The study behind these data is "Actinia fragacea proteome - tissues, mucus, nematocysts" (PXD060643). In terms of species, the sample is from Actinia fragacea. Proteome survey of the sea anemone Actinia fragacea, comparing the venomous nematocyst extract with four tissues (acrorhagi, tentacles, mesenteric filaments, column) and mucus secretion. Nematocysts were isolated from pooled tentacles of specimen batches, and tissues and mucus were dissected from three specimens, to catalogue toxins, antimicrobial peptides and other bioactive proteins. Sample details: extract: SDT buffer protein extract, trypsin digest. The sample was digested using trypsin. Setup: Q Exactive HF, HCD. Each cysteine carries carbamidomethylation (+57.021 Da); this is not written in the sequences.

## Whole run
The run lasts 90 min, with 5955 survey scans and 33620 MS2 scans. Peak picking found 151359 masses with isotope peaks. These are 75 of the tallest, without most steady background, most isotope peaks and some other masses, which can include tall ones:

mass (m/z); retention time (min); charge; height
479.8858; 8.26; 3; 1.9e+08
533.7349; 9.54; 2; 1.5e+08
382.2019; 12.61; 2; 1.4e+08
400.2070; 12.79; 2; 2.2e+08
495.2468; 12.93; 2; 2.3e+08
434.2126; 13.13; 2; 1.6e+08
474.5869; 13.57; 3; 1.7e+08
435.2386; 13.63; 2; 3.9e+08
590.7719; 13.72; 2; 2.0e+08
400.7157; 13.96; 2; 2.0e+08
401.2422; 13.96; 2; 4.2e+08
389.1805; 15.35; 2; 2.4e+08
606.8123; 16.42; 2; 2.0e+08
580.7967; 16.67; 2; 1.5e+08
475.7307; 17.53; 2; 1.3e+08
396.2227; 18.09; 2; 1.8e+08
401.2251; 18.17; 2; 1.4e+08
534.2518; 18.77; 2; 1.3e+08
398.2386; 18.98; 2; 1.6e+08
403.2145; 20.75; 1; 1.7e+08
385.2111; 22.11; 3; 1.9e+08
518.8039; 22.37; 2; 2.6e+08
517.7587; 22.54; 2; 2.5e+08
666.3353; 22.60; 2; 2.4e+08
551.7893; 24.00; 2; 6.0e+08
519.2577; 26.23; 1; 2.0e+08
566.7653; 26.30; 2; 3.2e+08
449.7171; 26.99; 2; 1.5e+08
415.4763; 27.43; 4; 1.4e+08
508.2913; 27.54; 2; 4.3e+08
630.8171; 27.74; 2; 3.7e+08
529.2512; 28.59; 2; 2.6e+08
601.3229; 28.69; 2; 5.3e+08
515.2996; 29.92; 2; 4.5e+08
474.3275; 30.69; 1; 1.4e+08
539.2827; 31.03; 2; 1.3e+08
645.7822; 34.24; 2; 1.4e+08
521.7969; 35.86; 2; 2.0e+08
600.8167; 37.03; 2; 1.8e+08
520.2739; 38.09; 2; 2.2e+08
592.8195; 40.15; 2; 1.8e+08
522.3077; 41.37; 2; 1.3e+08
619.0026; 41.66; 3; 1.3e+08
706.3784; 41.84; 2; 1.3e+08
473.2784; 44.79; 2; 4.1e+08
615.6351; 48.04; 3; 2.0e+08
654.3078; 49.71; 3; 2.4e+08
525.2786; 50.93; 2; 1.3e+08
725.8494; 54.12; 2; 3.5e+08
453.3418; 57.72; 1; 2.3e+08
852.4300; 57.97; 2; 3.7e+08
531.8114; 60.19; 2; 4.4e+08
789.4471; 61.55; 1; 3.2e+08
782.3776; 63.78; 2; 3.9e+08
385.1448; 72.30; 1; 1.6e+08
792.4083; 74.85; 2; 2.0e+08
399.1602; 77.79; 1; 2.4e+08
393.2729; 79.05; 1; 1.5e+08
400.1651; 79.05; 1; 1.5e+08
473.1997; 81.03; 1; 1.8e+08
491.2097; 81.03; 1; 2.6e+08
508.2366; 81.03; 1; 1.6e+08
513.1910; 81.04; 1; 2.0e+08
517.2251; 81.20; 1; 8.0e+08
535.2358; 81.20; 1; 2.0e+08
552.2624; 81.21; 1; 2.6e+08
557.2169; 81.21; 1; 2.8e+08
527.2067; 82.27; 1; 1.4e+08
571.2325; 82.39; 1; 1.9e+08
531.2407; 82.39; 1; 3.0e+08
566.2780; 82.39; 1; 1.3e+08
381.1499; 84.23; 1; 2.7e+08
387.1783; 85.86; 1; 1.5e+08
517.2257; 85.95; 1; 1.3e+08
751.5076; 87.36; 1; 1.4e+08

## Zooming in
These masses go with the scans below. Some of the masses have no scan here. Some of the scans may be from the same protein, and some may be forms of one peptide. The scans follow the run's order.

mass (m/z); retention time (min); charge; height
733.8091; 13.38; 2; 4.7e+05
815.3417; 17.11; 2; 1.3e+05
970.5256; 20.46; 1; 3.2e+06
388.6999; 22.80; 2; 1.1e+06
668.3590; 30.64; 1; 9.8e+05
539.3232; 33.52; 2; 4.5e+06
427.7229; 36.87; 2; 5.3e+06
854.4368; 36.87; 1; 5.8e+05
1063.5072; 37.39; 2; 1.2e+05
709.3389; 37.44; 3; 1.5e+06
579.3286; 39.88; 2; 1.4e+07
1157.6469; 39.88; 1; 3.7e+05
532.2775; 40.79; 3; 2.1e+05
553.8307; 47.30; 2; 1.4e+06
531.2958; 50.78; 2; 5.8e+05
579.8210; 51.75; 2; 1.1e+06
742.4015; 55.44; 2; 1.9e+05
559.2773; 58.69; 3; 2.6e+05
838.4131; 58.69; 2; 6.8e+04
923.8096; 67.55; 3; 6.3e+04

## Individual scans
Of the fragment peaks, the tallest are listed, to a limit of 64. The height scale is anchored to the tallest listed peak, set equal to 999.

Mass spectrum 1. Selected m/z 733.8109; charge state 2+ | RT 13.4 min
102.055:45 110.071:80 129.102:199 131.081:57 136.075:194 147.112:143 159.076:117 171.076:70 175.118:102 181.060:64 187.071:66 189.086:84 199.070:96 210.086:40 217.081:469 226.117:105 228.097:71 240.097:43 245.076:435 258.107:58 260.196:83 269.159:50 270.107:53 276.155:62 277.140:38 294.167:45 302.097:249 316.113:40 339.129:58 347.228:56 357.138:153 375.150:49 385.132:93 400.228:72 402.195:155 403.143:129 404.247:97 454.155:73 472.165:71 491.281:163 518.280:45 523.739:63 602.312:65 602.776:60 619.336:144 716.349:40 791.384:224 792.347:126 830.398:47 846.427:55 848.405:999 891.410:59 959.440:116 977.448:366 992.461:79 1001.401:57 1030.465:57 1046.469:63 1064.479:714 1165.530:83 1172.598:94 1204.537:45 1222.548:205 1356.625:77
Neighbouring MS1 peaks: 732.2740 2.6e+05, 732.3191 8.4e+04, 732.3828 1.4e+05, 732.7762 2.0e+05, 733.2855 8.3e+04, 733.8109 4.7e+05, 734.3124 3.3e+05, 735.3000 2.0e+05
Peptide call: DEGTSEGGDQSGSLK [almost certain, 99%]
From: Heterogeneous nuclear ribonucleoprotein K-like (LOC116294627, A0A6P8HZM3, Actinia tenebrosa)
Explained peaks: imm. E at 102.06 | y(1)-H2O at 129.10 | internal GT-CO at 131.08 | y(1) at 147.11 | internal GT at 159.08 | internal TS-H2O at 171.08 | internal EG at 187.07 | internal TS at 189.09 | a(2) at 217.08 | b(2) at 245.08 | y(2) at 260.20 | b(3) at 302.10 | y(3) at 347.23 | a(4) at 375.15 | b(4)-H2O at 385.13 | b(4) at 403.14 | y(4) at 404.25 | b(5)-H2O at 472.17 | y(5) at 491.28 | y(11)-H2O++ at 523.74 | y(6)-NH3 at 602.31 | y(13)-H2O++ at 602.78 | y(6) at 619.34 | y(7)-H2O at 716.35 | y(8) at 791.38 | y(9)-H2O at 830.40 | y(9) at 848.41 | y(10)-H2O at 959.44 | y(10) at 977.45 | y(11)-H2O at 1046.47 | y(11) at 1064.48 | y(12) at 1165.53 | y(13)-H2O at 1204.54 | y(13) at 1222.55

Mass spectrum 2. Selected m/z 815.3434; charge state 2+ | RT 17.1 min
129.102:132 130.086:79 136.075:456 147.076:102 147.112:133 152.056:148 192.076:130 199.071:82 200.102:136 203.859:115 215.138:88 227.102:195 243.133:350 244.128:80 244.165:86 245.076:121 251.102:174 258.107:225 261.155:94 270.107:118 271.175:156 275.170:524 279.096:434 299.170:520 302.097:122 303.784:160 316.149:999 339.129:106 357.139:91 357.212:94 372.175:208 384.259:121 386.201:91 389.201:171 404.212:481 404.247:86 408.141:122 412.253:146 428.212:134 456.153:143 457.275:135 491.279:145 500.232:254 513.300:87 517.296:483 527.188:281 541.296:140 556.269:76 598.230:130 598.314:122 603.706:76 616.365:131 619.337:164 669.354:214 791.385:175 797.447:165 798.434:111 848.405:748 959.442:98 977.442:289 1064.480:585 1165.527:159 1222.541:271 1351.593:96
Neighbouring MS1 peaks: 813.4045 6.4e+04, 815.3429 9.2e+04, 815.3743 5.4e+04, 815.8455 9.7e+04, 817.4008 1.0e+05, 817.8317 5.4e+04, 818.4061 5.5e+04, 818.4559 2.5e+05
Relative to scan 1, the neutral mass is about 163.07 Da heavier. Recurring here: scan 1's y(5), y(6), y(8), y(9), y(10), y(11), y(12) and y(13). Shifted by that mass: that scan's b(2) to 408.14 (b(3) here).
Peptide call: YDEGTSEGGDQSGSLK [almost certain, 99%]
From: Heterogeneous nuclear ribonucleoprotein K-like (LOC116294627, A0A6P8HZM3, Actinia tenebrosa)
Explained peaks: y(1)-H2O at 129.10 | y(1)-NH3 at 130.09 | imm. Y at 136.08 | y(1) at 147.11 | a(2) at 251.10 | b(2) at 279.10 | internal DEG at 302.10 | y(4) at 404.25 | b(3) at 408.14 | y(5) at 491.28 | y(6) at 619.34 | y(8) at 791.39 | y(9) at 848.41 | y(10)-H2O at 959.44 | y(10) at 977.44 | y(11) at 1064.48 | y(12) at 1165.53 | y(13) at 1222.54 | y(14) at 1351.59

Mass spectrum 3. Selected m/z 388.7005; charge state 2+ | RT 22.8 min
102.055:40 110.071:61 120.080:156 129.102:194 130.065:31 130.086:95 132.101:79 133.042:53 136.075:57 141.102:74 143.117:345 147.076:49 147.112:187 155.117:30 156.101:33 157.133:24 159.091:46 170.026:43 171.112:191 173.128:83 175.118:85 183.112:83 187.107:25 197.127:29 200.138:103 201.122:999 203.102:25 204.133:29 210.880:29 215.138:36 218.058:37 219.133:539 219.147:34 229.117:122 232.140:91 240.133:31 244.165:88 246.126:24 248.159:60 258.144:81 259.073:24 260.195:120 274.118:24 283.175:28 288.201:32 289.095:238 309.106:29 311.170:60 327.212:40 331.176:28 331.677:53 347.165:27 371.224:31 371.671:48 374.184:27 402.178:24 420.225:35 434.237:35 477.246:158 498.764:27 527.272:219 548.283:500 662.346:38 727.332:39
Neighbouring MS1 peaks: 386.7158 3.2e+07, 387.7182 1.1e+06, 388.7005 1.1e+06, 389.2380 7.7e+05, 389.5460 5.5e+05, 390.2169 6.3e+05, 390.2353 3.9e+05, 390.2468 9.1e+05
Peptide call: DLAGCIK [almost certain, 99%]
From: Isocitrate dehydrogenase [NADP] (LOC116307767, A0A6P8J1Y7, Actinia tenebrosa)
Explained peaks: y(1)-H2O at 129.10 | y(1)-NH3 at 130.09 | imm. C(cam) at 133.04 | y(1) at 147.11 | a(2) at 201.12 | b(2) at 229.12 | y(2) at 260.20 | internal AGC at 289.10 | internal LAGC at 402.18 | y(3) at 420.23 | y(4) at 477.25 | y(5) at 548.28

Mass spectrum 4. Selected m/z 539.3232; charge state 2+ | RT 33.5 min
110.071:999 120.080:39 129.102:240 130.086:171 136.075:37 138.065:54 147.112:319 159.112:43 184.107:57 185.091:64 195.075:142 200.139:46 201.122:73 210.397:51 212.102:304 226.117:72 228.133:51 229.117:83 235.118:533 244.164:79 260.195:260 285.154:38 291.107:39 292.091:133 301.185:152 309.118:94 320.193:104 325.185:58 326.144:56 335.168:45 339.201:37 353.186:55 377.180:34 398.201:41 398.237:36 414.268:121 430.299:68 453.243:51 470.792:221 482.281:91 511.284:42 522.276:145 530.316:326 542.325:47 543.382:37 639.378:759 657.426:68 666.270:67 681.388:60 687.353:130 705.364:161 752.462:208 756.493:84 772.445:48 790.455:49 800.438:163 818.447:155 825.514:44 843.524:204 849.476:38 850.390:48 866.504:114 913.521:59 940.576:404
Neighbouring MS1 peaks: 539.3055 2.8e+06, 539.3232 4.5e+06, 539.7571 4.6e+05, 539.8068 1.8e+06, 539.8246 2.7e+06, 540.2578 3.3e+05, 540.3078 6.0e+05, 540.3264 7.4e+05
Peptide call: HPSVNLGILK [almost certain, 99%]
From: Glutamate dehydrogenase (LOC116301251, A0A6P8IH17, Actinia tenebrosa)
Explained peaks: imm. H at 110.07 | y(1)-H2O at 129.10 | y(1)-NH3 at 130.09 | y(1) at 147.11 | internal PS at 185.09 | internal NL-CO at 200.14 | internal NL at 228.13 | b(2) at 235.12 | y(2) at 260.20 | internal NLG at 285.15 | b(7)++ at 353.19 | internal PSVN at 398.20 | internal NLGI at 398.24 | y(4) at 430.30 | y(9)++ at 470.79 | internal PSVNL at 511.28 | prec-H2O++ at 530.32 | y(5) at 543.38 | y(6) at 657.43 | b(7)-H2O at 687.35 | b(7) at 705.36 | y(7) at 756.49 | a(8) at 790.46 | b(8)-H2O at 800.44 | b(8) at 818.45 | y(8)-H2O at 825.51 | y(8) at 843.52 | b(9)-H2O at 913.52 | y(9) at 940.58

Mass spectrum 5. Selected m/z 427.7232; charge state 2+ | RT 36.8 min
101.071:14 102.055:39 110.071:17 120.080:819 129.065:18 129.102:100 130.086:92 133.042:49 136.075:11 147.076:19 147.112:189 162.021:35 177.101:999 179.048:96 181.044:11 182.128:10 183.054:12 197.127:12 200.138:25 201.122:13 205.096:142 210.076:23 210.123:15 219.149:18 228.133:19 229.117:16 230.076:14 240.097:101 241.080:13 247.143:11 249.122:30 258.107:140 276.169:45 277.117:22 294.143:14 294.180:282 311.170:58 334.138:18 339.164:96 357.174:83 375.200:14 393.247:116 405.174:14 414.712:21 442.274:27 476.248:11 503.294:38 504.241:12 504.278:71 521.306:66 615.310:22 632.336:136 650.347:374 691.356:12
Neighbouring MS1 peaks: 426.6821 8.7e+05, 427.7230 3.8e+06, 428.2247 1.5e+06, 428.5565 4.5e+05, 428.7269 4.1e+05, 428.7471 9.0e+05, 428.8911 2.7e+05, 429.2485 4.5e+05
Peptide call: GFEQVFK [almost certain, 99%]
From: Glutamate dehydrogenase (LOC116301251, A0A6P8IH17, Actinia tenebrosa)
Explained peaks: imm. Q at 101.07 | imm. E at 102.06 | imm. F at 120.08 | y(1)-H2O at 129.10 | y(1)-NH3 at 130.09 | y(1) at 147.11 | a(2) at 177.10 | internal QV-CO at 200.14 | b(2) at 205.10 | internal VF-CO at 219.15 | internal QV at 228.13 | internal EQ-H2O at 240.10 | internal VF at 247.14 | internal FE-CO at 249.12 | internal EQ at 258.11 | y(2)-H2O at 276.17 | internal FE at 277.12 | y(2) at 294.18 | b(3) at 334.14 | internal EQV-H2O at 339.16 | internal EQV at 357.17 | internal QVF at 375.20 | y(3) at 393.25 | internal FEQ at 405.17 | y(4)-H2O at 503.29 | internal FEQV at 504.24 | y(4)-NH3 at 504.28 | y(4) at 521.31 | y(5)-H2O at 632.34 | y(5) at 650.35

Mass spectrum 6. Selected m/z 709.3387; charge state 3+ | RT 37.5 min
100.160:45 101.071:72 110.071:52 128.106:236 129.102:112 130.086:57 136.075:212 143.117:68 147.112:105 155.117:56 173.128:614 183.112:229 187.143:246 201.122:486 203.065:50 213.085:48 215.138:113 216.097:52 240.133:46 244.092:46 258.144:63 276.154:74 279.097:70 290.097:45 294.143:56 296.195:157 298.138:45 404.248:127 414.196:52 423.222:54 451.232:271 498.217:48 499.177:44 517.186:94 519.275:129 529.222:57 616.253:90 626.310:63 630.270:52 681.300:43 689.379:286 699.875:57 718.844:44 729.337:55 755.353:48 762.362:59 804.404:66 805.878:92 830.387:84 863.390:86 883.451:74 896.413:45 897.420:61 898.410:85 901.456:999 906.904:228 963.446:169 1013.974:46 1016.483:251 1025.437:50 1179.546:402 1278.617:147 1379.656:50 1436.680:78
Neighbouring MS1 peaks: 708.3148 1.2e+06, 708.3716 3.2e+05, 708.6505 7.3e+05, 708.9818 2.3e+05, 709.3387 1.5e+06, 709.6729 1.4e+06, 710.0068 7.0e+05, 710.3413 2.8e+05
Peptide call: VTLSDSSGTVYDPDGIDKEK [almost certain, 99%]
From: Glutamate dehydrogenase (LOC116301251, A0A6P8IH17, Actinia tenebrosa)
Explained peaks: y(1)-H2O at 129.10 | y(1)-NH3 at 130.09 | imm. Y at 136.08 | y(1) at 147.11 | a(2) at 173.13 | b(2)-H2O at 183.11 | internal TL-CO at 187.14 | b(2) at 201.12 | internal SD at 203.07 | internal DP at 213.09 | internal TL at 215.14 | y(2)-H2O at 258.14 | y(2) at 276.15 | internal YD at 279.10 | internal SDS at 290.10 | b(3)-H2O at 296.20 | y(3) at 404.25 | y(8)++ at 451.23 | internal PDGID at 498.22 | y(4) at 519.28 | internal PDGIDK at 626.31 | y(6) at 689.38 | y(13)++ at 718.84 | b(8)-H2O at 729.34 | y(14)++ at 762.36 | y(7) at 804.40 | y(15)++ at 805.88 | b(9)-H2O at 830.39 | y(16)++ at 863.39 | y(8)-H2O at 883.45 | y(8) at 901.46 | y(17)++ at 906.90 | y(18)++ at 963.45 | y(19)++ at 1013.97 | y(9) at 1016.48 | y(10) at 1179.55 | y(11) at 1278.62 | y(12) at 1379.66 | y(13) at 1436.68

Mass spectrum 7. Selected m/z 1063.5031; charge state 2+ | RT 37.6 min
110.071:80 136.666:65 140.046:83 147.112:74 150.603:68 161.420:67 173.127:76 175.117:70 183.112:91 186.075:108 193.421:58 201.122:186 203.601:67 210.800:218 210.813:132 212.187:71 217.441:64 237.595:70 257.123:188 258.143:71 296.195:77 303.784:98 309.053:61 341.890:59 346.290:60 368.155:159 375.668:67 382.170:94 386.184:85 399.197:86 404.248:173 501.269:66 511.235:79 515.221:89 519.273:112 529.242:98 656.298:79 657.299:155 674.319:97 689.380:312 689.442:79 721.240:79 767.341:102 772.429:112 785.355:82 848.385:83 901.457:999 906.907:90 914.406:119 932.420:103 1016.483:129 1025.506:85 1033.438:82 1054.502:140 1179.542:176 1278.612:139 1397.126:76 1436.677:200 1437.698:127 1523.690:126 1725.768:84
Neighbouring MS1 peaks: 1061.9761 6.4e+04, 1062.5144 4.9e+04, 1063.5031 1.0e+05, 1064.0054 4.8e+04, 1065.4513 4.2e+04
Same neutral mass as scan 6, in a different charge state and at about the same time. Shared peaks include scan 6's y(4), y(6), y(8), y(9), y(10), y(11), y(13) and y(17)++.
Peptide call: VTLSDSSGTVYDPDGIDKEK [almost certain, 99%]
From: Glutamate dehydrogenase (LOC116301251, A0A6P8IH17, Actinia tenebrosa)
Explained peaks: y(1) at 147.11 | a(2) at 173.13 | b(2)-H2O at 183.11 | b(2) at 201.12 | y(2)-H2O at 258.14 | b(3)-H2O at 296.20 | y(3) at 404.25 | y(4)-H2O at 501.27 | y(4) at 519.27 | y(6) at 689.38 | y(8) at 901.46 | y(17)++ at 906.91 | y(9) at 1016.48 | prec-H2O++ at 1054.50 | y(10) at 1179.54 | y(11) at 1278.61 | y(13) at 1436.68 | y(16) at 1725.77

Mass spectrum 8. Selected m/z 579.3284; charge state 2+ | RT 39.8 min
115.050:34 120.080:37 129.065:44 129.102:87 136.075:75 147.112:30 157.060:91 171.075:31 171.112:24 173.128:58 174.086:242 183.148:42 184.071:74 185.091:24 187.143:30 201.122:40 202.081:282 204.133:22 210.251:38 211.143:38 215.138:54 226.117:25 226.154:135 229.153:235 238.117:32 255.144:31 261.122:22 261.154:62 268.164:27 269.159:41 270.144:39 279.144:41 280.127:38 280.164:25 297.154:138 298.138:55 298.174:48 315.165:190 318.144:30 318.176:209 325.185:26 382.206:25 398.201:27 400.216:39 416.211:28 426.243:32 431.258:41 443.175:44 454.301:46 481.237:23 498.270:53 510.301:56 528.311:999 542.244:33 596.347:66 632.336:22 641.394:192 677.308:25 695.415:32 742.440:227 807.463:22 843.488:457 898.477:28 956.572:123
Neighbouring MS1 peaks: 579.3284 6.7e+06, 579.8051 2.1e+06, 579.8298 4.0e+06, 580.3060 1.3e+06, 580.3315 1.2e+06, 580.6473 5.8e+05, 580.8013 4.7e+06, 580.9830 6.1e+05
Peptide call: NSLTTLPLGGGK [almost certain, 99%]
From: Glutamate dehydrogenase (LOC116301251, A0A6P8IH17, Actinia tenebrosa)
Explained peaks: internal GG at 115.05 | y(1)-H2O at 129.10 | y(1) at 147.11 | internal LG at 171.11 | internal SL-CO at 173.13 | a(2) at 174.09 | internal LP-CO at 183.15 | b(2)-H2O at 184.07 | internal LT-CO at 187.14 | internal SL at 201.12 | b(2) at 202.08 | y(2) at 204.13 | internal LP at 211.14 | internal LT at 215.14 | y(3) at 261.15 | internal PLG at 268.16 | b(3)-H2O at 297.15 | b(3)-NH3 at 298.14 | b(3) at 315.17 | y(4) at 318.18 | internal PLGG at 325.19 | internal PLGGG at 382.21 | b(4)-H2O at 398.20 | b(4) at 416.21 | y(5) at 431.26 | y(6) at 528.31 | y(7) at 641.39 | y(8) at 742.44 | y(9) at 843.49 | y(10) at 956.57

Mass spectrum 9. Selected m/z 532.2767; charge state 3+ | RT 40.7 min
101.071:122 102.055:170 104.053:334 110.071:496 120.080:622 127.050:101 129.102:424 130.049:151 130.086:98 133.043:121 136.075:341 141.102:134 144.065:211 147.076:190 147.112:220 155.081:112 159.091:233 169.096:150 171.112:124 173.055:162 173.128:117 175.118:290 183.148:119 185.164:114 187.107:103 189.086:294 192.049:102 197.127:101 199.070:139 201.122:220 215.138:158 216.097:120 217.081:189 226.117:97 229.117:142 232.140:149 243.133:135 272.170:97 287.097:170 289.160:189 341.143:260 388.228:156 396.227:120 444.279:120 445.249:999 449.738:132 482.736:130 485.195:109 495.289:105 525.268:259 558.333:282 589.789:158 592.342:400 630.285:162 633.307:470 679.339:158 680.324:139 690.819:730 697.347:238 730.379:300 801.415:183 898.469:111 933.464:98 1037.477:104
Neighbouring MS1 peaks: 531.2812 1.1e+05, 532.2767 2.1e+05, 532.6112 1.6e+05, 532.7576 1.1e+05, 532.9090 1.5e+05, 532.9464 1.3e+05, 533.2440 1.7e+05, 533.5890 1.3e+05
Peptide call: IGPNTDVPAGDIGVGGR [almost certain, 99%]
From: Glutamate dehydrogenase (LOC116301251, A0A6P8IH17, Actinia tenebrosa)
Explained peaks: b(2) at 171.11 | y(1) at 175.12 | internal PAG at 226.12 | y(2) at 232.14 | y(3) at 289.16 | internal PAGD at 341.14 | y(4) at 388.23 | y(5) at 445.25 | y(10)++ at 449.74 | y(6) at 558.33 | b(7)-H2O at 679.34 | b(7)-NH3 at 680.32 | b(7) at 697.35 | y(8) at 730.38 | y(9) at 801.42 | y(10) at 898.47 | b(11) at 1037.48

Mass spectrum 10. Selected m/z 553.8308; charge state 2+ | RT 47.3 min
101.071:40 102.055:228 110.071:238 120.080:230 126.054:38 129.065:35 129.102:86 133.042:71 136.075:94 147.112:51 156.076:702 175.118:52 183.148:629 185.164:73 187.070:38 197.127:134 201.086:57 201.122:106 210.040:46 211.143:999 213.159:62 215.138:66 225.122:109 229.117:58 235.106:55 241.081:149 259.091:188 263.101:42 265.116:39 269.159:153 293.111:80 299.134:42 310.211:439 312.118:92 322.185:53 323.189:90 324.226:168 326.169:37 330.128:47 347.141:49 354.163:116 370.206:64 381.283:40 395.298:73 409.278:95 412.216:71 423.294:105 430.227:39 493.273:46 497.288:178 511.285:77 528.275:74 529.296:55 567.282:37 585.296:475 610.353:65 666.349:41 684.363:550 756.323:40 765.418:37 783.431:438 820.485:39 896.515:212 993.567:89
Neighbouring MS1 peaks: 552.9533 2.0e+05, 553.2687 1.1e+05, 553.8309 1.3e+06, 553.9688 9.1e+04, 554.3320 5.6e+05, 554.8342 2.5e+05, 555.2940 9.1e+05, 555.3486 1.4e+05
Peptide call: IPLVVGGTTLH [almost certain, 99%]
From: Tubby-like protein (LOC116301038, A0A6P8IGP4, Actinia tenebrosa)
Explained peaks: imm. H at 110.07 | y(1) at 156.08 | a(2) at 183.15 | internal LV-CO at 185.16 | internal TL-H2O at 197.13 | b(2) at 211.14 | internal LV at 213.16 | internal TL at 215.14 | y(2) at 269.16 | internal PLV at 310.21 | b(3) at 324.23 | y(3) at 370.21 | a(4) at 395.30 | internal PLVV at 409.28 | b(4) at 423.29 | y(10)++ at 497.29 | y(5) at 528.28 | y(6)-H2O at 567.28 | y(6) at 585.30 | y(7)-H2O at 666.35 | y(7) at 684.36 | y(8)-H2O at 765.42 | y(8) at 783.43 | b(9)-H2O at 820.49 | y(9) at 896.52 | y(10) at 993.57

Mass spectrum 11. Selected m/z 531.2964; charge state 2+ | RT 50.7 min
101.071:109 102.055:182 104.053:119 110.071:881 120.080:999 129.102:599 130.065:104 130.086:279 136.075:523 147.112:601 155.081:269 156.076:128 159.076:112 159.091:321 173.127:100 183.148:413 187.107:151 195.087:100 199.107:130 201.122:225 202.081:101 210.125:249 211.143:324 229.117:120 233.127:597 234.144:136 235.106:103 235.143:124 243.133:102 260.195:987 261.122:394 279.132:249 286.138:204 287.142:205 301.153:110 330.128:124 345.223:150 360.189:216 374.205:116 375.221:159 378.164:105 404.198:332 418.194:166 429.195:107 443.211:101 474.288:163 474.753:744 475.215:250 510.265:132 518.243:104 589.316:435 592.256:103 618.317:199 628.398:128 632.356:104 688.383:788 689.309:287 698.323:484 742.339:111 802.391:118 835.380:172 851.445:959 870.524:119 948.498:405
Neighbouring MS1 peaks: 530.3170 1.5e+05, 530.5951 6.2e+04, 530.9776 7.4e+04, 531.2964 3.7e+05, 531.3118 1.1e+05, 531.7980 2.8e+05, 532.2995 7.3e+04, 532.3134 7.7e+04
Peptide call: LPYVDVDLK [almost certain, 99%]
From: Isocitrate dehydrogenase [NADP] (LOC116307767, A0A6P8J1Y7, Actinia tenebrosa)
Explained peaks: y(1)-H2O at 129.10 | y(1)-NH3 at 130.09 | imm. Y at 136.08 | y(1) at 147.11 | a(2) at 183.15 | b(2) at 211.14 | y(2) at 260.20 | internal DVD at 330.13 | internal PYV at 360.19 | b(3) at 374.21 | y(3) at 375.22 | internal YVD at 378.16 | internal VDVD at 429.20 | internal DVDL at 443.21 | y(4) at 474.29 | y(8)++ at 474.75 | internal PYVD at 475.22 | y(5) at 589.32 | y(6) at 688.38 | internal PYVDVD at 689.31 | b(7) at 802.39 | y(7) at 851.45 | y(8) at 948.50

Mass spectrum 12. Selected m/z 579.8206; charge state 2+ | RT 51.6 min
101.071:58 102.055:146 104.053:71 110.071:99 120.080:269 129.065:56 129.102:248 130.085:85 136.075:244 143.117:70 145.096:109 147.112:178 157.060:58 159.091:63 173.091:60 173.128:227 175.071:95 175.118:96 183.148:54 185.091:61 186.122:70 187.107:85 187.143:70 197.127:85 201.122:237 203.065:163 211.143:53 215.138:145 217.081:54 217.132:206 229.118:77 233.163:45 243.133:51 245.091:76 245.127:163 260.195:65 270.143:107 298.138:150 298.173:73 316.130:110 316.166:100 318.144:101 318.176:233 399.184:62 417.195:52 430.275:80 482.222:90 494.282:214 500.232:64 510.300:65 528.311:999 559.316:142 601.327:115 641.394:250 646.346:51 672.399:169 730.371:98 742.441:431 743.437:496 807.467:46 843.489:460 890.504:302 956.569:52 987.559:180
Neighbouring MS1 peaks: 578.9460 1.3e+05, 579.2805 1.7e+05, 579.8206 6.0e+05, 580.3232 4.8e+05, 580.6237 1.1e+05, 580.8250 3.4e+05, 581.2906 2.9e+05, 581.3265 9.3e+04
Relative to scan 8, this peptide measures about 0.98 Da heavier. The peaks in common include that scan's y(1), y(4), y(6), y(7), y(8), y(9) and y(10). Moved by the same mass: that scan's b(2) to 203.07, b(4) to 417.20.
Peptide call: N[+0.9840]SLTTLPLGGGK [almost certain, 98%]
From: Glutamate dehydrogenase (LOC116301251, A0A6P8IH17, Actinia tenebrosa)
Explained peaks: y(1)-H2O at 129.10 | y(1)-NH3 at 130.09 | y(1) at 147.11 | a(2) at 175.07 | y(2)-H2O at 186.12 | y(2)-NH3 at 187.11 | b(2) at 203.07 | b(3)-H2O at 298.14 | y(4) at 318.18 | b(4)-H2O at 399.18 | b(4) at 417.20 | b(5)-H2O at 500.23 | y(6) at 528.31 | y(7) at 641.39 | y(8) at 742.44 | y(9) at 843.49 | y(10) at 956.57

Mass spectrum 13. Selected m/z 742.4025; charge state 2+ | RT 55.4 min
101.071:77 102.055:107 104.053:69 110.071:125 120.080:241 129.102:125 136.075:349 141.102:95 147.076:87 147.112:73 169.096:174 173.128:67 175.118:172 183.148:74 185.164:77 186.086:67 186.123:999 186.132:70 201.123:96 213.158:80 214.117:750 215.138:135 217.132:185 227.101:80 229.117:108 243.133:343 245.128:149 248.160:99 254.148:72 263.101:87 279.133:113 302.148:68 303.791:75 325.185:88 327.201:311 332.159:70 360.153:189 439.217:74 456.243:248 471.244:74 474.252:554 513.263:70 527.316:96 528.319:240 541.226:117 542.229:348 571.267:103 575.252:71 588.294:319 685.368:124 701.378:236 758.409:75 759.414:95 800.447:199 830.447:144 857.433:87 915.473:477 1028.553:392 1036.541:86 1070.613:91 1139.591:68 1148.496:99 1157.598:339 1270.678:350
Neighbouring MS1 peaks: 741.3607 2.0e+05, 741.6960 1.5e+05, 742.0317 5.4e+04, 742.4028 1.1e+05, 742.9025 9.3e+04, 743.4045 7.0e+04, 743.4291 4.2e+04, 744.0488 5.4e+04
Peptide call: NVLEIDVINPETK [almost certain, 99%]
From: Sorting nexin-3 (LOC116286972, A0A6P8GYY9, Actinia tenebrosa)
Explained peaks: imm. E at 102.06 | y(1)-H2O at 129.10 | y(1) at 147.11 | internal VL-CO at 185.16 | a(2) at 186.12 | internal ID-CO at 201.12 | internal VL at 213.16 | b(2) at 214.12 | internal LE-CO at 215.14 | internal PE at 227.10 | internal ID at 229.12 | internal LE at 243.13 | y(2) at 248.16 | internal INP at 325.19 | b(3) at 327.20 | b(4)-NH3 at 439.22 | b(4) at 456.24 | internal LEID at 471.24 | y(4) at 474.25 | y(5)-NH3 at 571.27 | y(5) at 588.29 | y(6) at 701.38 | y(7) at 800.45 | y(8) at 915.47 | y(9) at 1028.55 | y(10)-H2O at 1139.59 | y(10) at 1157.60 | y(11) at 1270.68

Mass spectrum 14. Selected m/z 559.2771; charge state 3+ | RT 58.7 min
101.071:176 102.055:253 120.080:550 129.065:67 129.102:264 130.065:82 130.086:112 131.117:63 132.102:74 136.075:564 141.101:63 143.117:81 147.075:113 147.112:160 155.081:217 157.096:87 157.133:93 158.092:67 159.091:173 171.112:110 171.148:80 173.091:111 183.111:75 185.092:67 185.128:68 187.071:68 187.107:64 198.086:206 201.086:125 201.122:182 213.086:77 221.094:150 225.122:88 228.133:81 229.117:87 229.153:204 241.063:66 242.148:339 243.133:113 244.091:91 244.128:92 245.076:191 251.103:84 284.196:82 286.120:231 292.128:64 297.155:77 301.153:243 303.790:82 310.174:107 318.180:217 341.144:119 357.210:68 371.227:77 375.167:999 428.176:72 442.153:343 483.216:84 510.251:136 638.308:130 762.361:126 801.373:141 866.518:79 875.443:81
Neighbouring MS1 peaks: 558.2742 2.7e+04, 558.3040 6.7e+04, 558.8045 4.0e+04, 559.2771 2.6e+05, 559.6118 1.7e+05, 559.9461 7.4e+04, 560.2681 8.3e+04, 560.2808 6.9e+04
Peptide call: KDIFEEIYQAEYK [almost certain, 98%]
From: Isocitrate dehydrogenase [NADP] (LOC116307767, A0A6P8J1Y7, Actinia tenebrosa)
Explained peaks: imm. Q at 101.07 | imm. E at 102.06 | imm. F at 120.08 | y(1)-H2O at 129.10 | y(1)-NH3 at 130.09 | imm. Y at 136.08 | y(2)-NH3++ at 147.08 | y(1) at 147.11 | b(2) at 244.13 | y(2) at 310.17 | b(3) at 357.21 | y(4) at 510.25 | y(5) at 638.31 | b(6) at 762.36 | y(6) at 801.37 | b(7) at 875.44

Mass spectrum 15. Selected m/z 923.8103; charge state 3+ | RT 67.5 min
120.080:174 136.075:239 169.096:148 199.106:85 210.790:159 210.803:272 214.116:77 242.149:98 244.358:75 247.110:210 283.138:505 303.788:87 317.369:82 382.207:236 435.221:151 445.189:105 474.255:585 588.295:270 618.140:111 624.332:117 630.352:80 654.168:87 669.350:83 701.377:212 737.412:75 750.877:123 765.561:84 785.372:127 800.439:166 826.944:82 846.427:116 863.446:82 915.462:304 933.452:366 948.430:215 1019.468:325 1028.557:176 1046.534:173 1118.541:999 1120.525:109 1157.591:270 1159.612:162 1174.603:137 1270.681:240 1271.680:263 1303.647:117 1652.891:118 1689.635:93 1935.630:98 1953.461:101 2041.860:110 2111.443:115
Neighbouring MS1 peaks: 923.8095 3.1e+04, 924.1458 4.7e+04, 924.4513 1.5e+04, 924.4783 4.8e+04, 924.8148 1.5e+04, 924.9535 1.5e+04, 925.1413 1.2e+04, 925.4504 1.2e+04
Relative to scan 13, the neutral mass is about 1285.62 Da heavier. Recurring here: that scan's y(4), y(5), y(6), y(7), y(8), y(9), y(10) and y(11).
Peptide call: KQNLDDAYAVPANVLEIDVINPETK [almost certain, 99%]
From: Sorting nexin-3 (LOC116286972, A0A6P8GYY9, Actinia tenebrosa)
Explained peaks: b(2)-H2O++ at 120.08 | imm. Y at 136.08 | internal PA at 169.10 | internal NV at 214.12 | internal PAN at 283.14 | internal VPAN at 382.21 | y(4) at 474.26 | y(5) at 588.30 | internal PANVLE at 624.33 | y(6) at 701.38 | b(7) at 785.37 | y(7) at 800.44 | y(8) at 915.46 | b(8) at 948.43 | b(9) at 1019.47 | y(9) at 1028.56 | b(10) at 1118.54 | y(10) at 1157.59 | y(11) at 1270.68 | y(11) isotope at 1271.68 | b(24)-NH3++ at 1303.65

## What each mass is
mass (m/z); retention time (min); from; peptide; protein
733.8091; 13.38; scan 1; DEGTSEGGDQSGSLK; Heterogeneous nuclear ribonucleoprotein K-like (A0A6P8HZM3)
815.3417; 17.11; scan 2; YDEGTSEGGDQSGSLK; Heterogeneous nuclear ribonucleoprotein K-like (A0A6P8HZM3)
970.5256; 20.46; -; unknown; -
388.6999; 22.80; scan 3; DLAGCIK; Isocitrate dehydrogenase [NADP] (A0A6P8J1Y7)
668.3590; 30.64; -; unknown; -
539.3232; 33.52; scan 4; HPSVNLGILK; Glutamate dehydrogenase (A0A6P8IH17)
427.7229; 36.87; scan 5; GFEQVFK; Glutamate dehydrogenase (A0A6P8IH17)
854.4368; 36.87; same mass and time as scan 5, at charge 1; GFEQVFK; Glutamate dehydrogenase (A0A6P8IH17)
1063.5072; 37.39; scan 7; VTLSDSSGTVYDPDGIDKEK; Glutamate dehydrogenase (A0A6P8IH17)
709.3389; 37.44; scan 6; VTLSDSSGTVYDPDGIDKEK; Glutamate dehydrogenase (A0A6P8IH17)
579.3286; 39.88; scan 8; NSLTTLPLGGGK; Glutamate dehydrogenase (A0A6P8IH17)
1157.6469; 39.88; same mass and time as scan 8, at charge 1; NSLTTLPLGGGK; Glutamate dehydrogenase (A0A6P8IH17)
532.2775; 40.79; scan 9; IGPNTDVPAGDIGVGGR; Glutamate dehydrogenase (A0A6P8IH17)
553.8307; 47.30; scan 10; IPLVVGGTTLH; Tubby-like protein (A0A6P8IGP4)
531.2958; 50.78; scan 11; LPYVDVDLK; Isocitrate dehydrogenase [NADP] (A0A6P8J1Y7)
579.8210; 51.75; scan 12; N[+0.9840]SLTTLPLGGGK; Glutamate dehydrogenase (A0A6P8IH17)
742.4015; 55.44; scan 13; NVLEIDVINPETK; Sorting nexin-3 (A0A6P8GYY9)
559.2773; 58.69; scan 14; KDIFEEIYQAEYK; Isocitrate dehydrogenase [NADP] (A0A6P8J1Y7)
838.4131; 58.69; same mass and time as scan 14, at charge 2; KDIFEEIYQAEYK; Isocitrate dehydrogenase [NADP] (A0A6P8J1Y7)
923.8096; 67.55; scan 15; KQNLDDAYAVPANVLEIDVINPETK; Sorting nexin-3 (A0A6P8GYY9)

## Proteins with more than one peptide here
- Scans 1 and 2: 2 peptides of Heterogeneous nuclear ribonucleoprotein K-like (LOC116294627, A0A6P8HZM3, Actinia tenebrosa). These scans cover residues 23-38 of its 403 residues.
- Scans 3, 11 and 14: 3 peptides of Isocitrate dehydrogenase [NADP] (LOC116307767, A0A6P8J1Y7, Actinia tenebrosa). These scans cover residues 31-39, 223-235 and 374-380 of its 412 residues.
- Scans 4, 5, 6, 7, 8, 9 and 12: 5 peptides of Glutamate dehydrogenase (LOC116301251, A0A6P8IH17, Actinia tenebrosa). These scans cover residues 139-148, 151-169, 199-215 and 300-319 of its 490 residues.
- Scans 13 and 15: 2 peptides of Sorting nexin-3 (LOC116286972, A0A6P8GYY9, Actinia tenebrosa). These scans cover residues 20-44 of its 167 residues.